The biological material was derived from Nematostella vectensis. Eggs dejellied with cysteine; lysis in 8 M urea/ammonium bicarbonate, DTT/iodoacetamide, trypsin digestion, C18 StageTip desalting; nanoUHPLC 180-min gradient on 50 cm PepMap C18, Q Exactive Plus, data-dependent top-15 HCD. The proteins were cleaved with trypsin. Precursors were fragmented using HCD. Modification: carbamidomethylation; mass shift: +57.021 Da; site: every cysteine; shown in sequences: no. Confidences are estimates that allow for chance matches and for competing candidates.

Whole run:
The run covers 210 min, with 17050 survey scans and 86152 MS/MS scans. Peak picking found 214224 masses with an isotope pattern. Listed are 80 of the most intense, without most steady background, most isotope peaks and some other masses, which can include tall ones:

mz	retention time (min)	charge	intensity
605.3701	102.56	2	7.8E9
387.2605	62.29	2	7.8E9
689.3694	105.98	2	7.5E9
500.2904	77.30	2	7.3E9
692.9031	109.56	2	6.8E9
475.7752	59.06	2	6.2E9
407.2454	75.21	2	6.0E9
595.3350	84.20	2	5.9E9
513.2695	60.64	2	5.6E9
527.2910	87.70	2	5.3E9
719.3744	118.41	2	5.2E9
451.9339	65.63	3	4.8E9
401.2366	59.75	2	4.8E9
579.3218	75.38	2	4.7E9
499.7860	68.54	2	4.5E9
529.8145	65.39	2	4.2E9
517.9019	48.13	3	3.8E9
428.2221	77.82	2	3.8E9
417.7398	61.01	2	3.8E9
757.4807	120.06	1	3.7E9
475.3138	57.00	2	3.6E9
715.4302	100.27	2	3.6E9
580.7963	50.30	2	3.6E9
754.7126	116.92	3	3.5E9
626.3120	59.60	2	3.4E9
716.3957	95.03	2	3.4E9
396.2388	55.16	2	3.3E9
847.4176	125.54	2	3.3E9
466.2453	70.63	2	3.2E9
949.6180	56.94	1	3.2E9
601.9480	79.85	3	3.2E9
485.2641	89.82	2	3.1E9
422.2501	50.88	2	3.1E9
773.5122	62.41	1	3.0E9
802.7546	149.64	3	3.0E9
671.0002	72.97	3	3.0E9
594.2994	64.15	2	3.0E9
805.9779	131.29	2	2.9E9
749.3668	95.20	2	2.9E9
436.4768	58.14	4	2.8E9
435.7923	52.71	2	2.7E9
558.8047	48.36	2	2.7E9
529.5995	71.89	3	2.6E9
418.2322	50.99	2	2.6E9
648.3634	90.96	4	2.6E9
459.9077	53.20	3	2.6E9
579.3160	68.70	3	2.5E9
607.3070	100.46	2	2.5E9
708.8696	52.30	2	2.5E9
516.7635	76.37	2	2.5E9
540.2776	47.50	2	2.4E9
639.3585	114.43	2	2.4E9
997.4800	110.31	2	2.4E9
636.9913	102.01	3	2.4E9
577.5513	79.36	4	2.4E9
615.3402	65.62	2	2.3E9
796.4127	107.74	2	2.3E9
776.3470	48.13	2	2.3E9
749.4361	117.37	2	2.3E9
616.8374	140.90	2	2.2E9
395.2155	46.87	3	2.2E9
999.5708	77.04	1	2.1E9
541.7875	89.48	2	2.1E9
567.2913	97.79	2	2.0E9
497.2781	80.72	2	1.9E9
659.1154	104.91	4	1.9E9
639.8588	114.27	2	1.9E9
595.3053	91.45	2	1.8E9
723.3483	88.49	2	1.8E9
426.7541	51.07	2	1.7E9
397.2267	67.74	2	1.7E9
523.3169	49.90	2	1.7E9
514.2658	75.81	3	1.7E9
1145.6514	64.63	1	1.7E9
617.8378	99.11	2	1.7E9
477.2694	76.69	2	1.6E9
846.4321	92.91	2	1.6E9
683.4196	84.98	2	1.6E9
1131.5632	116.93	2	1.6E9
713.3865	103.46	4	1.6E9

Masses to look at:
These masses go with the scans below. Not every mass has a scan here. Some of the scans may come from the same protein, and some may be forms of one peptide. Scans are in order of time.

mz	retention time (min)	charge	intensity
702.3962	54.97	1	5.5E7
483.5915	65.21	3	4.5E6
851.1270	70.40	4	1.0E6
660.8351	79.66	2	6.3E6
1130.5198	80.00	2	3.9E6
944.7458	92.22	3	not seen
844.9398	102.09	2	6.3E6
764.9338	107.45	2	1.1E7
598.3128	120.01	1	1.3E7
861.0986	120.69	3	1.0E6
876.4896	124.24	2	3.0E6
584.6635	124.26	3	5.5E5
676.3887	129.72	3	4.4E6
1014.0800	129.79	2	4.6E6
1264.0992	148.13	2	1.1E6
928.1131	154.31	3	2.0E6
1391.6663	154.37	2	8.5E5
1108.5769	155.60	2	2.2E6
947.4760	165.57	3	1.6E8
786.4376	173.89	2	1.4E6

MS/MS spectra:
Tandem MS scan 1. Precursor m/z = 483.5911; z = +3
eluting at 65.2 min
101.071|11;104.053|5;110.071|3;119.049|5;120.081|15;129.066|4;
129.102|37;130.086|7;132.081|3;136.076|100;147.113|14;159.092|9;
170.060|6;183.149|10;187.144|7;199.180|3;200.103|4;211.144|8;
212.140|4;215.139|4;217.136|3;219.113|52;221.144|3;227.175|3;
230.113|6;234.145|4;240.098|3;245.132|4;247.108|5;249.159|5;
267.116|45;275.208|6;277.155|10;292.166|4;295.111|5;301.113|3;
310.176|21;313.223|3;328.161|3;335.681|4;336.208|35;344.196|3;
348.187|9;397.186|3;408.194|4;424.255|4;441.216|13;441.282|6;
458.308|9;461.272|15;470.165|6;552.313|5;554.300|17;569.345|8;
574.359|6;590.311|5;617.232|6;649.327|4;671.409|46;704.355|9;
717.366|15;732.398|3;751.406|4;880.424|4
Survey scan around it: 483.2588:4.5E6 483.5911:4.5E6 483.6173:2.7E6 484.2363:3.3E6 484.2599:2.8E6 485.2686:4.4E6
Likeliest peptide: KIAQQYYLMYK
How sure: very strong, 99%
From: Proteasome subunit alpha type (NEMVEDRAFT_v1g165493, A7S263)
Ions assigned:
mz,ion
136.076,Y immonium
129.102,y1-H2O
310.176,y2
554.300,y4
717.366,y5
147.113,y1
441.216,y3
101.071,Q immonium
569.345,b5
130.086,y1-NH3
441.282,b4
104.053,M immonium
552.313,b5-NH3
424.255,b4-NH3
408.194,int YLM
880.424,y6
212.140,b4-H2O(2+)
292.166,y2-H2O
313.223,b3
732.398,b6
328.161,int AQQ
221.144,b4(2+)

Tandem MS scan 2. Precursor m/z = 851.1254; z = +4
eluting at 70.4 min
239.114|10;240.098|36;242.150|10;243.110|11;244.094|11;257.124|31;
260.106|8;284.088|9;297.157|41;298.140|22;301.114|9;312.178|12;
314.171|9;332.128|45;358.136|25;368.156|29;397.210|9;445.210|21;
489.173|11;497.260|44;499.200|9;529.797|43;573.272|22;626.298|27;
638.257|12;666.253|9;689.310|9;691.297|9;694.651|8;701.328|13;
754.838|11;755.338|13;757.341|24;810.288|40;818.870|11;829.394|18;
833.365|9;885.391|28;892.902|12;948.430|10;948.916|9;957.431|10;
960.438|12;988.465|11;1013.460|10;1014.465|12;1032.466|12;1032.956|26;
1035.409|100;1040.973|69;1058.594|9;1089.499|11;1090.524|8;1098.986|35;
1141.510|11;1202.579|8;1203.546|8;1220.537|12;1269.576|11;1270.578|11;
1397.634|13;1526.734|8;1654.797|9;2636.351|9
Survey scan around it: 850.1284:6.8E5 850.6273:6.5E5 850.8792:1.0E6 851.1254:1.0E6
Likeliest peptide: unassigned

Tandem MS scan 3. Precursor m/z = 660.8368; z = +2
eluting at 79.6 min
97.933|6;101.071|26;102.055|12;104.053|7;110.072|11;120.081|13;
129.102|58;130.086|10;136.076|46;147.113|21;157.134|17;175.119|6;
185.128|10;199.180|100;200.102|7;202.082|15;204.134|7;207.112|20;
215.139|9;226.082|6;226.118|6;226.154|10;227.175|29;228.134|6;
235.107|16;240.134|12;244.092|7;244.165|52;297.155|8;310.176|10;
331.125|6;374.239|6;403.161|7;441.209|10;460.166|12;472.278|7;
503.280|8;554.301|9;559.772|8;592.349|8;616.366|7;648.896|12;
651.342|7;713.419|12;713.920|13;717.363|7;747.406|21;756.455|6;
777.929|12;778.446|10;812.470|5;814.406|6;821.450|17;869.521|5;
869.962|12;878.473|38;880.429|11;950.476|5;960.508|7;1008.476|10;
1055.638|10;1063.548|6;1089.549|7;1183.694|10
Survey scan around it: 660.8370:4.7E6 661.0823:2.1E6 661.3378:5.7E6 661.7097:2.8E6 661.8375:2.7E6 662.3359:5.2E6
Against scan 1, the neutral mass is about 128.09 Da lighter. The peaks in common include scan 1's y1, y2, y4, y5 and y6. Moved by the same mass: that scan's b3 to 185.128 (b2 here).
Likeliest peptide: IAQQYYLMYK
How sure: very strong, 99%
From: Proteasome subunit alpha type (NEMVEDRAFT_v1g165493, A7S263)
Ions assigned:
mz,ion
129.102,y1-H2O
136.076,Y immonium
101.071,Q immonium
147.113,y1
157.134,a2
880.429,y6
310.176,y2
1008.476,y7
185.128,b2
130.086,y1-NH3
554.301,y4
104.053,M immonium
717.363,y5

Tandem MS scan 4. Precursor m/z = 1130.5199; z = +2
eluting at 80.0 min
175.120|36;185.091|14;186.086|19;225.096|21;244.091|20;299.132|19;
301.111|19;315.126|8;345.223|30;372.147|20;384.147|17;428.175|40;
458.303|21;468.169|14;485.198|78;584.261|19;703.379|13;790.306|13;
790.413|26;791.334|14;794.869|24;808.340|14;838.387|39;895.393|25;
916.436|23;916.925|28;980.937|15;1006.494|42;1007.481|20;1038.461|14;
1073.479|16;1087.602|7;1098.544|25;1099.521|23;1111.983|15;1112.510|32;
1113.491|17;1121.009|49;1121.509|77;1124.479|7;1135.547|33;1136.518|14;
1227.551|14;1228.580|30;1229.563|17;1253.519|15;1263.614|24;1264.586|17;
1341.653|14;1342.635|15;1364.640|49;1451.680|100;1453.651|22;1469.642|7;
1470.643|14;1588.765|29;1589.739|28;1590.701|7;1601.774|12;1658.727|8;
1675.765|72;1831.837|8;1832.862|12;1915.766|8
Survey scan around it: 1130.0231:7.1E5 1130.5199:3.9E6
Likeliest peptide: [+43.0058]-AANEGVSHSTQESESNMLGLR
How sure: moderate, 70%
From: Protein HTATIP2 (NEMVEDRAFT_v1g244837, A7SF50), if the peptide is right
Ions assigned:
mz,ion
1451.680,y13
1121.509,p-H2O(2+)
1675.765,y15
1364.640,y12
1006.494,y9
838.387,y15(2+)
175.120,y1
1135.547,y10
345.223,y3
1588.765,y14
790.413,y7
1263.614,y11
794.869,y14(2+)
916.436,y17(2+)
225.096,int SH
458.303,y4
372.147,int ANEG
244.091,int NE
186.086,b2
301.111,int NEG
1073.479,y20(2+)
980.937,y18(2+)
791.334,b8-H2O
703.379,y6
315.126,int ANE
1831.837,y17
1658.727,y15-NH3

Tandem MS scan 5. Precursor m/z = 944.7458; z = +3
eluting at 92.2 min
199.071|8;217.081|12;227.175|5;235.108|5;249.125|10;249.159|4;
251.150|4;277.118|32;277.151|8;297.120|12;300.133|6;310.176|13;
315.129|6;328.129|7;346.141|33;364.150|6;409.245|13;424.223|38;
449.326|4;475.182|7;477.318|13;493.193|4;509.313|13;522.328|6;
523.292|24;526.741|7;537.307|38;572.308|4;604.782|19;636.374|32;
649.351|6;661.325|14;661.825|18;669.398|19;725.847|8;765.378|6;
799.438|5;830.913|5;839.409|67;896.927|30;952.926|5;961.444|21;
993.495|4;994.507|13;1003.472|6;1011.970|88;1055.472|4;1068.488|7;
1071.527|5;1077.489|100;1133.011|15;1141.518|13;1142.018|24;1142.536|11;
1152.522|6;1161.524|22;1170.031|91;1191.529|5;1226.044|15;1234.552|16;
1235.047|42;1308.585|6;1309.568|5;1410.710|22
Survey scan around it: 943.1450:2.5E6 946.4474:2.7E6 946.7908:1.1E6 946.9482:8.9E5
Likeliest peptide: ESFEGQMTEDNIELGVCNENGFRR via the M+1 peak
How sure: strong, 90%
From: Proteasome subunit alpha type (NEMVEDRAFT_v1g165493, A7S263)
Ions assigned:
mz,ion
1077.489,y18(2+)
1170.031,y20(2+)
1011.970,y17(2+)
839.409,y14(2+)
1235.047,y21(2+) 13C
346.141,b3-H2O
277.118,int FE
896.927,y15(2+)
1142.018,y19(2+) 13C
1161.524,y20-NH3(2+)
961.444,y16(2+)
604.782,y10(2+)
661.825,y11(2+) 13C
1234.552,y21(2+)
1226.044,y21-NH3(2+)
1133.011,y19-NH3(2+)
661.325,y11(2+)
1141.518,y19(2+)
297.120,int EGQ-H2O
217.081,b2
249.125,int FE-CO
725.847,y12(2+)
199.071,b2-H2O
475.182,b4-H2O
526.741,y8(2+)
1068.488,y18-H2O(2+)
315.129,int EGQ
364.150,b3
649.351,y5
1191.529,y10-NH3
952.926,y16-NH3(2+)
235.108,int SF
493.193,b4

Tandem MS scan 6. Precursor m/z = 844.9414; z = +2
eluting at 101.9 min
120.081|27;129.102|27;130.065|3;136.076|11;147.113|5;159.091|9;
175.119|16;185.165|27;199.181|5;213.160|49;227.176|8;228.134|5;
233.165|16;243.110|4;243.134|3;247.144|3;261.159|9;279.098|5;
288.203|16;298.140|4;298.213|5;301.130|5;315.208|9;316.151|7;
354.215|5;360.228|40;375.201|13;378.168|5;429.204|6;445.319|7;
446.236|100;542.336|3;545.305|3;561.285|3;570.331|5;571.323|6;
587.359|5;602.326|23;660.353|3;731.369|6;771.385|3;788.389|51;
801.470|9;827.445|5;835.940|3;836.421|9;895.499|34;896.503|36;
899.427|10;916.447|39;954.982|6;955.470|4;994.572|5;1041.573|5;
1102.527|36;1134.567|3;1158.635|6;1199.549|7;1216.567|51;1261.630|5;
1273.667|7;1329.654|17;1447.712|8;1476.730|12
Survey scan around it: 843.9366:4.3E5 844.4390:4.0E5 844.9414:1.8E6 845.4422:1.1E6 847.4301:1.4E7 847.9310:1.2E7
Likeliest peptide: LKWNGLDDFLNTPR
How sure: strong, 90%
From: Carboxypeptidase (NEMVEDRAFT_v1g136284, A7SX44)
Ions assigned:
mz,ion
788.389,y13(2+)
120.081,F immonium
175.119,y1
159.091,W immonium
836.421,p-NH3(2+)
1447.712,y12
1261.630,y11
827.445,b7
835.940,p-H2O(2+)

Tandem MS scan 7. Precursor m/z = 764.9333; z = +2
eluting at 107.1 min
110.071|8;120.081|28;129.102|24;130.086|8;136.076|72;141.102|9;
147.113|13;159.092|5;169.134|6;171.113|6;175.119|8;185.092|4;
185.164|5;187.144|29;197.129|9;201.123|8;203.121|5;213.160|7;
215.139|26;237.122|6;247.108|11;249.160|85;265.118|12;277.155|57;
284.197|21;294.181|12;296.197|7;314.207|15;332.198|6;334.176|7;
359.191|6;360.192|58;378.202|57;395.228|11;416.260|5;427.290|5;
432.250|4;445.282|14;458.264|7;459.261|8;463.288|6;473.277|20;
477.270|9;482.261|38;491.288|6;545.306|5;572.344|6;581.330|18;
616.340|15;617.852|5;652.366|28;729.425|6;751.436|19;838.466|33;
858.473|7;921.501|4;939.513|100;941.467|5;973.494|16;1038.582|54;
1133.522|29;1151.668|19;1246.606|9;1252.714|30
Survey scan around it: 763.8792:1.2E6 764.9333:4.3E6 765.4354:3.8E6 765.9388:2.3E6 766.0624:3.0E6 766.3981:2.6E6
Likeliest peptide: LYTLVTSVAVSTFK
How sure: very strong, 99%
From: Large ribosomal subunit protein eL31 (NEMVEDRAFT_v1g235042, A7S786)
Ions assigned:
mz,ion
939.513,y9
249.160,a2
136.076,Y immonium
360.192,b3-H2O
277.155,b2
378.202,b3
1038.582,y10
482.261,y4
838.466,y8
1252.714,y12
187.144,int TL-CO
652.366,y6
120.081,F immonium
215.139,int TL
129.102,y1-H2O
473.277,b4-H2O
751.436,y7
1151.668,y11
581.330,y5
314.207,int TLV
147.113,y1
265.118,int YT
294.181,y2
395.228,y3
247.108,int YT-H2O
197.129,int TL-H2O
477.270,int YTLV
201.123,int VT
130.086,y1-NH3
213.160,int LV
296.197,int TLV-H2O
463.288,a4
572.344,b5-H2O
491.288,b4
359.191,int TSVA
237.122,int YT-CO
171.113,int VA
185.164,int LV-CO
617.852,y12-H2O(2+)
921.501,y9-H2O

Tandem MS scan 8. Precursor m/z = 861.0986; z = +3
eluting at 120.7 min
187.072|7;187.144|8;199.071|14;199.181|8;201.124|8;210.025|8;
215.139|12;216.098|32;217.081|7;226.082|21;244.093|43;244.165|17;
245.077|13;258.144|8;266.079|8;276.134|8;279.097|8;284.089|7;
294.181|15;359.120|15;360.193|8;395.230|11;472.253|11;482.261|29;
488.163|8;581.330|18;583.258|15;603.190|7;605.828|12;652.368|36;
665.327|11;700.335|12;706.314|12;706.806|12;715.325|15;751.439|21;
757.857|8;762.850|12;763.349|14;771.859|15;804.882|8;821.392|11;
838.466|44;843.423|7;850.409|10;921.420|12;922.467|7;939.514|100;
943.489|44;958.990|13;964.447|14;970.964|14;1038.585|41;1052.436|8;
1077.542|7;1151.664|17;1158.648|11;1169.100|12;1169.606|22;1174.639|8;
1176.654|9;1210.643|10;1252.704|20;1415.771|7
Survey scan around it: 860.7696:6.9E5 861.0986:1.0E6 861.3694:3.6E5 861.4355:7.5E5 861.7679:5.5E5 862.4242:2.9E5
Likeliest peptide: NEDEDSPHKLYTLVTSVAVSTFK via the M+1 peak
How sure: very strong, 99%
From: Large ribosomal subunit protein eL31 (NEMVEDRAFT_v1g235042, A7S786)
Ions assigned:
mz,ion
939.514,y9
838.466,y8
244.093,b2
1038.585,y10
652.368,y6
216.098,a2
482.261,y4
1169.606,y21(2+) 13C
226.082,b2-H2O
751.439,y7
1252.704,y12
581.330,y5
1151.664,y11
359.120,b3
583.258,b10(2+)
771.859,b13(2+)
294.181,y2
763.349,b13-NH3(2+)
245.077,int ED
706.314,b12-H2O(2+)
215.139,int TL
1169.100,y21(2+)
706.806,b12-NH3(2+)
762.850,b13-H2O(2+)
395.230,y3
821.392,b14(2+)
488.163,b4
201.124,int VT
1052.436,b9
258.144,int SVA
187.144,int TL-CO
217.081,int ED-CO
603.190,b5
1415.771,y13

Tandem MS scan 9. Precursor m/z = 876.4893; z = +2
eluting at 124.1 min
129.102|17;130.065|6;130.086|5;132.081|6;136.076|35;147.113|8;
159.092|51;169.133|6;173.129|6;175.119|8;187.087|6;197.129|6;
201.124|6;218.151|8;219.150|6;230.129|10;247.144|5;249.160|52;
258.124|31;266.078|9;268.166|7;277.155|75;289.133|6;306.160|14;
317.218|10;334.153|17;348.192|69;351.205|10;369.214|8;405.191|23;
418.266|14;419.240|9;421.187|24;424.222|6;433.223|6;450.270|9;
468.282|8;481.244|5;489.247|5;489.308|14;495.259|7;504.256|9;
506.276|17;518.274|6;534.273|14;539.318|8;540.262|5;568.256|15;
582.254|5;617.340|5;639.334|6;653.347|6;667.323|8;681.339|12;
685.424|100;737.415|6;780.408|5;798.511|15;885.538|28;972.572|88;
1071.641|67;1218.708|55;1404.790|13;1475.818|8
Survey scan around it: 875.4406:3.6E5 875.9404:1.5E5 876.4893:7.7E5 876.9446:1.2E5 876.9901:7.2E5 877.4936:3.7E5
Likeliest peptide: IYAWFVSSIPVATVAK
How sure: very strong, 99%
From: Protein HTATIP2 (NEMVEDRAFT_v1g244837, A7SF50)
Ions assigned:
mz,ion
685.424,y7
972.572,y10
277.155,b2
348.192,b3
1071.641,y11
1218.708,y12
249.160,a2
159.092,W immonium
136.076,Y immonium
258.124,int AW
885.538,y9
421.187,int YAW
405.191,int AWF
129.102,y1-H2O
506.276,a4
334.153,int WF
568.256,int YAWF
798.511,y8
534.273,b4
306.160,int WF-CO
418.266,y4
489.308,y5
1404.790,y13
681.339,b5
230.129,int AW-CO
317.218,y3
468.282,int PVATV
1475.818,y14
147.113,y1
369.214,int PVAT
539.318,int PVATVA
218.151,y2
268.166,int PVA
169.133,int PV-CO
433.223,int WFV
201.124,y2-NH3
219.150,int FV-CO
653.347,a5
197.129,int PV
780.408,b6
130.086,y1-NH3
247.144,int FV

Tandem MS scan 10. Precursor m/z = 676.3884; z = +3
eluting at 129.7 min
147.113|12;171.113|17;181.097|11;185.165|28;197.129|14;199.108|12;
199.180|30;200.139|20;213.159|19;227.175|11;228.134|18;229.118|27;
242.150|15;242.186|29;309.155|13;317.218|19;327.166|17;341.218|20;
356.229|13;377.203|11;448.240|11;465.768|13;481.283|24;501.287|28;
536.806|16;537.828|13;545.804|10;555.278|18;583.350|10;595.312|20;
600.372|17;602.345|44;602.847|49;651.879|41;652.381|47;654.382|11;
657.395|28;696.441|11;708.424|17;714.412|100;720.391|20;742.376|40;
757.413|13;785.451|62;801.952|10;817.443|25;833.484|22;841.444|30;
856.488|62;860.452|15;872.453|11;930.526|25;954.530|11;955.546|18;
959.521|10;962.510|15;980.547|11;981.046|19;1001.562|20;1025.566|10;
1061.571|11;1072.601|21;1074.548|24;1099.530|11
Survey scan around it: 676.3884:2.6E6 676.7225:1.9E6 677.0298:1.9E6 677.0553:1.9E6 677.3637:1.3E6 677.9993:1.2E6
Likeliest peptide: LVQIEYALAAVAAGGPSVGIK
How sure: very strong, 99%
From: Proteasome subunit alpha type (NEMVEDRAFT_v1g165493, A7S263)
Ions assigned:
mz,ion
714.412,y8
856.488,y10
785.451,y9
242.186,y2-H2O
657.395,y7
185.165,a2
930.526,b8
817.443,b7
1072.601,b10
1001.562,b9
341.218,b3
213.159,b2
317.218,y3
600.372,y6
242.150,int AAV
147.113,y1
583.350,b5

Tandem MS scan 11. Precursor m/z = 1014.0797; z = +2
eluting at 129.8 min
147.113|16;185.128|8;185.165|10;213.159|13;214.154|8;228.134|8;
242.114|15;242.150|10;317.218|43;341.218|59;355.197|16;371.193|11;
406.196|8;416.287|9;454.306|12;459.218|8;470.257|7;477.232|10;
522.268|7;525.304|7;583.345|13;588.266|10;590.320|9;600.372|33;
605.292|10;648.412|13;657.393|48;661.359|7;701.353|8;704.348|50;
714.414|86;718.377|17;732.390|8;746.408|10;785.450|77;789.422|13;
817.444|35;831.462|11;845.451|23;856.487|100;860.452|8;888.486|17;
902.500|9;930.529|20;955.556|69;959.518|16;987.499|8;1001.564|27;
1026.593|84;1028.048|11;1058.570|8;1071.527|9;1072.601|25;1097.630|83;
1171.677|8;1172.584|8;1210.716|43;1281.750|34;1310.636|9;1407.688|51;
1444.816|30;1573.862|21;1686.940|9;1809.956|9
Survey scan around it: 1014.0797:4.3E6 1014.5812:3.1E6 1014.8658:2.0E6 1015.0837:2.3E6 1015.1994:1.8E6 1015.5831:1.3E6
The same neutral mass as scan 10, at another charge and at about the same time. Recurring here: that scan's b10, y1, y3, y6, y7, y8, y9 and y10.
Likeliest peptide: LVQIEYALAAVAAGGPSVGIK
How sure: very strong, 99%
From: Proteasome subunit alpha type (NEMVEDRAFT_v1g165493, A7S263)
Ions assigned:
mz,ion
856.487,y10
714.414,y8
1026.593,y12
1097.630,y13
785.450,y9
955.556,y11
341.218,b3
657.393,y7
1210.716,y14
317.218,y3
817.444,b7
1281.750,y15
600.372,y6
1444.816,y16
1001.564,b9
1072.601,b10
1573.862,y17
930.529,b8
147.113,y1
242.114,int GPS
213.159,b2
583.345,b5
454.306,b4
371.193,int QIE
185.165,a2
477.232,int IEYA
242.150,int QI
746.408,b6
416.287,y4
1686.940,y18
1171.677,b11
228.134,int VQ
214.154,int QI-CO
406.196,int IEY
185.128,int AL
470.257,int VQIE

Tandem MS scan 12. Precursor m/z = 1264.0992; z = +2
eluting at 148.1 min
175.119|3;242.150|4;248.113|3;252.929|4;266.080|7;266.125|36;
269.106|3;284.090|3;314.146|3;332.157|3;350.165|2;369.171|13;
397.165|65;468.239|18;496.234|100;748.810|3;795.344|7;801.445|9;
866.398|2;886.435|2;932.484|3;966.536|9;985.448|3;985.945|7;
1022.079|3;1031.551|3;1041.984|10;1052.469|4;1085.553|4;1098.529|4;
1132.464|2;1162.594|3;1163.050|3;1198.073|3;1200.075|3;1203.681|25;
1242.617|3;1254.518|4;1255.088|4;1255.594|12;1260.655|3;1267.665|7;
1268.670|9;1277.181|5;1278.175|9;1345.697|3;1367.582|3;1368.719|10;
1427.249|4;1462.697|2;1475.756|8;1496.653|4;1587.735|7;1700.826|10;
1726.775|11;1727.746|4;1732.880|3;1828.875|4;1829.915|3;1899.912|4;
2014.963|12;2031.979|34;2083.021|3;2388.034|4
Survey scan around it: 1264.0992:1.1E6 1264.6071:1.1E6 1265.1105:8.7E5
Likeliest peptide: AGHMVPSDAGEMALEMVKDIIQAN
How sure: very strong, 99%
From: Carboxypeptidase (NEMVEDRAFT_v1g136284, A7SX44)
Ions assigned:
mz,ion
496.234,b5
397.165,b4
266.125,b3
2031.979,y19
468.239,a5
369.171,a4
2014.963,y19-NH3
1255.594,p-NH3(2+)
1726.775,b17
1041.984,b20(2+)
801.445,y7
1475.756,y13
795.344,b8
242.150,int IQ
1496.653,b15
1098.529,b21(2+)
1255.088,p-H2O(2+)
1254.518,b13
1198.073,b23(2+)
314.146,y3-H2O
985.448,b19(2+)
1732.880,y16
332.157,y3
1200.075,y22(2+)
1031.551,y9
248.113,b3-H2O
269.106,int HM

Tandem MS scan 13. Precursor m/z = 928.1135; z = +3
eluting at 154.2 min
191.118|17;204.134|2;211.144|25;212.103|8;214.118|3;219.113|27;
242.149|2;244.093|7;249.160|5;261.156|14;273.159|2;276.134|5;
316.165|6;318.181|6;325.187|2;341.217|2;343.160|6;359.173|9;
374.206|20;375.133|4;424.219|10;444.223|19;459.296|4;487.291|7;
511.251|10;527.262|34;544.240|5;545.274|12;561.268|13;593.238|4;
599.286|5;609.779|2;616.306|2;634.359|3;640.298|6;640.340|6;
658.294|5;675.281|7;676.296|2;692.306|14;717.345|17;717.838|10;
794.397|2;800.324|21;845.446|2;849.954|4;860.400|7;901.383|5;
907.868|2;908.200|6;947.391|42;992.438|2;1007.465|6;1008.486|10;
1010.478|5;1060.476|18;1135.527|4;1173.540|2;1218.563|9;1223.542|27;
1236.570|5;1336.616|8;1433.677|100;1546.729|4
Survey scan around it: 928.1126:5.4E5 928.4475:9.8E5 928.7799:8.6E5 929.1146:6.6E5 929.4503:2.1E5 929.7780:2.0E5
Likeliest peptide: AFVNEMPAFQTIPLYIFCESYGGK
How sure: very strong, 99%
From: Carboxypeptidase (NEMVEDRAFT_v1g136284, A7SX44)
Ions assigned:
mz,ion
1433.677,y12
947.391,y8
1223.542,y10
219.113,b2
211.144,int IP
800.324,y7
374.206,int PLY
444.223,int PAFQ
1060.476,y9
191.118,a2
717.345,y12(2+)
692.306,b6
261.156,y3
561.268,b5
545.274,int PAFQT
511.251,y5
424.219,y4
1218.563,b11-H2O
1336.616,y11
675.281,b6-NH3
487.291,int IPLY
244.093,int NE
860.400,b8
1007.465,b9
316.165,int PAF
318.181,b3
343.160,int VNE
640.298,y6
544.240,b5-NH3
276.134,int FQ
1236.570,b11
375.133,int NEM
1135.527,b10
214.118,int VN
634.359,int PLYIF
204.134,y2

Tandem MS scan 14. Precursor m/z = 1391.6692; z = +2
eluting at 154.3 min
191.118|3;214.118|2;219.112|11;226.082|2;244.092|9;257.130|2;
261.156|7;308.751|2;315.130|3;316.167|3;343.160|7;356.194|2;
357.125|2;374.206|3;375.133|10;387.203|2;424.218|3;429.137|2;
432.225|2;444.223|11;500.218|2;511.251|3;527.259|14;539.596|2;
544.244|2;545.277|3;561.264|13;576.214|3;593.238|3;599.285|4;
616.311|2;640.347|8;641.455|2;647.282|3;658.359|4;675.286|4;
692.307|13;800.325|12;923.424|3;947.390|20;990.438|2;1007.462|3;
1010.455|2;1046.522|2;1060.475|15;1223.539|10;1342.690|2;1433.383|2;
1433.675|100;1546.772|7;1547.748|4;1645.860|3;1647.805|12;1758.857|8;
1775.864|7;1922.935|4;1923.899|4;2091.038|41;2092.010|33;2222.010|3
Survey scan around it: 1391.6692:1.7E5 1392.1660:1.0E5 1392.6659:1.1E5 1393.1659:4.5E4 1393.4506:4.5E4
The same neutral mass as scan 13, in a different charge state and at about the same time. Shared peaks include scan 13's y3, y4, y5, y7, y8, y9, y10 and y12.
Likeliest peptide: AFVNEMPAFQTIPLYIFCESYGGK
How sure: very strong, 99%
From: Carboxypeptidase (NEMVEDRAFT_v1g136284, A7SX44)
Ions assigned:
mz,ion
1433.675,y12
2091.038,y18
947.390,y8
1060.475,y9
561.264,b5
692.307,b6
1647.805,y14
800.325,y7
444.223,int PAFQ
219.112,b2
1223.539,y10
375.133,int NEM
244.092,int NE
343.160,int VNE
1546.772,y13
1775.864,y15
261.156,y3
675.286,b6-NH3
658.359,int PAFQTI
1922.935,y16
374.206,int PLY
424.218,y4
316.167,int PAF
1007.462,b9
191.118,a2
511.251,y5
544.244,b5-NH3
990.438,b9-NH3
214.118,int VN
432.225,b4
357.125,int NEM-H2O
226.082,int NE-H2O

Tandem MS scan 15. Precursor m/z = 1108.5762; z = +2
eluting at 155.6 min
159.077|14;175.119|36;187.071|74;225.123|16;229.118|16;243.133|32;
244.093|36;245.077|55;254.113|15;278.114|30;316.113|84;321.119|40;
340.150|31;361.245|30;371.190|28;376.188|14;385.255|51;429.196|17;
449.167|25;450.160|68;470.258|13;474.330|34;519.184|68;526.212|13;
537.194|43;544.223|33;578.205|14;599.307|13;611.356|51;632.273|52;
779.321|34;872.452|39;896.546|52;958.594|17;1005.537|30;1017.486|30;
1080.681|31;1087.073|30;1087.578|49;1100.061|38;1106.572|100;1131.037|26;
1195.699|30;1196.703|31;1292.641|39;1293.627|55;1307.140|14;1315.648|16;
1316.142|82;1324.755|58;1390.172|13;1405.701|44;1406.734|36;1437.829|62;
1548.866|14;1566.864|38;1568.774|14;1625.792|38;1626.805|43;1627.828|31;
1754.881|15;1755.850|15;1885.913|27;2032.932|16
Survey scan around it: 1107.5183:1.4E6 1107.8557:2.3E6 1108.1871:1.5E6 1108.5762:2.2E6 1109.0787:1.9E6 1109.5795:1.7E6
Likeliest peptide: [+43.0058]-YNESLELEDAIHTAILTLK
How sure: strong, 90%
From: Proteasome subunit alpha type (NEMVEDRAFT_v1g165493, A7S263)
Ions assigned:
mz,ion
316.113,int EDA
450.160,b3
519.184,b4-H2O
1437.829,y13
1324.755,y12
632.273,b5-H2O
896.546,y8
537.194,b4
321.119,b2
1100.061,p-NH3(2+)
1566.864,y14
779.321,b6
474.330,y4
1196.703,y11 13C
1080.681,y10
1005.537,y18(2+)
1195.699,y11
361.245,y3
429.196,int LEDA
1548.866,y14-H2O

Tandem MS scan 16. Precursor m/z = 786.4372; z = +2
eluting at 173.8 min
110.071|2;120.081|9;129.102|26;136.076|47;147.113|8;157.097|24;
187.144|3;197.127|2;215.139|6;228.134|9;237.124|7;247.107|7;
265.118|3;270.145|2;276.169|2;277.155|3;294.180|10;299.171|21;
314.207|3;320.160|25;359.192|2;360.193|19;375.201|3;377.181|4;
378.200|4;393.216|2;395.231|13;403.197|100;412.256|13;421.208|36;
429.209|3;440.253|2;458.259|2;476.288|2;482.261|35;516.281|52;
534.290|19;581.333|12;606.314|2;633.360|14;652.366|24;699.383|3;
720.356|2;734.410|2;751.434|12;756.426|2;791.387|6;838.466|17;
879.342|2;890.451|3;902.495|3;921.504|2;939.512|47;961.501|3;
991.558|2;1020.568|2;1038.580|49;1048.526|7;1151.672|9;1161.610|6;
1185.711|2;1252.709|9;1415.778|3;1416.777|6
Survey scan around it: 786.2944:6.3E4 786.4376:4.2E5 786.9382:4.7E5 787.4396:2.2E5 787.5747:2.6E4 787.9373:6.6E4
Compared with scan 7, this peptide measures about 43.01 Da heavier. Shared peaks include that scan's y5, y6, y7, y8, y9, y10, y11 and y12. Shifted by that mass: that scan's b2 to 320.160, b3 to 421.208, b4 to 534.290.
Likeliest peptide: [+43.0058]-LYTLVTSVAVSTFK
How sure: strong, 90%
From: Large ribosomal subunit protein eL31 (NEMVEDRAFT_v1g235042, A7S786)
Ions assigned:
mz,ion
403.197,b3-H2O
516.281,b4-H2O
1038.580,y10
136.076,Y immonium
939.512,y9
421.208,b3
482.261,y4
129.102,a1
320.160,b2
652.366,y6
157.097,b1
534.290,b4
838.466,y8
633.360,b5
395.231,y3
751.434,y7
581.333,y5
294.180,y2
1252.709,y12
1151.672,y11
120.081,F immonium
147.113,y1
237.124,int YT-CO
247.107,int YT-H2O
215.139,int TL
378.200,y3-NH3
1415.778,y13
699.383,y13-H2O(2+)
187.144,int TL-CO
277.155,y2-NH3
314.207,int TLV
265.118,int YT
902.495,b8-H2O
734.410,b6
276.169,y2-H2O
393.216,a3
1020.568,y10-H2O
359.192,int TSVA
921.504,y9-H2O
197.127,int TL-H2O

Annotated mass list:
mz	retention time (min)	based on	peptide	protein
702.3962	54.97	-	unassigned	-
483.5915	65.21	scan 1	KIAQQYYLMYK	Proteasome subunit alpha type (A7S263)
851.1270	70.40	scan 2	unassigned	-
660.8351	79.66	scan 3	IAQQYYLMYK	Proteasome subunit alpha type (A7S263)
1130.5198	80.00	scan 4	[+43.0058]-AANEGVSHSTQESESNMLGLR (uncertain)	Protein HTATIP2 (A7SF50), if the peptide is right
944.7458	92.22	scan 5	ESFEGQMTEDNIELGVCNENGFRR via the M+1 peak	Proteasome subunit alpha type (A7S263)
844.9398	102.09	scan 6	LKWNGLDDFLNTPR	Carboxypeptidase (A7SX44)
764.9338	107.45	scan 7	LYTLVTSVAVSTFK	Large ribosomal subunit protein eL31 (A7S786)
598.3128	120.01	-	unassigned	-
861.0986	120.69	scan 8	NEDEDSPHKLYTLVTSVAVSTFK via the M+1 peak	Large ribosomal subunit protein eL31 (A7S786)
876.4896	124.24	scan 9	IYAWFVSSIPVATVAK	Protein HTATIP2 (A7SF50)
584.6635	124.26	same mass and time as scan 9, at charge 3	IYAWFVSSIPVATVAK	Protein HTATIP2 (A7SF50)
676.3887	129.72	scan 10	LVQIEYALAAVAAGGPSVGIK	Proteasome subunit alpha type (A7S263)
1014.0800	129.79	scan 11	LVQIEYALAAVAAGGPSVGIK	Proteasome subunit alpha type (A7S263)
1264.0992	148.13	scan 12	AGHMVPSDAGEMALEMVKDIIQAN	Carboxypeptidase (A7SX44)
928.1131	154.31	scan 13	AFVNEMPAFQTIPLYIFCESYGGK	Carboxypeptidase (A7SX44)
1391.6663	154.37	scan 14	AFVNEMPAFQTIPLYIFCESYGGK	Carboxypeptidase (A7SX44)
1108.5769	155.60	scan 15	[+43.0058]-YNESLELEDAIHTAILTLK	Proteasome subunit alpha type (A7S263)
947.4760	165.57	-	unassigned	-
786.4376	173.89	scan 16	[+43.0058]-LYTLVTSVAVSTFK	Large ribosomal subunit protein eL31 (A7S786)

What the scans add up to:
- Scans 1, 3, 5, 10, 11 and 15: 5 peptides of Proteasome subunit alpha type (NEMVEDRAFT_v1g165493, A7S263). These scans cover residues 18-38, 91-101 and 177-219 of its 234 residues.
- Scans 6, 12, 13 and 14: 3 peptides of Carboxypeptidase (NEMVEDRAFT_v1g136284, A7SX44). These scans cover residues 111-134, 346-359 and 391-414 of its 414 residues.
- Scans 7, 8 and 16: 2 peptides of Large ribosomal subunit protein eL31 (NEMVEDRAFT_v1g235042, A7S786). These scans cover residues 90-112 of its 123 residues.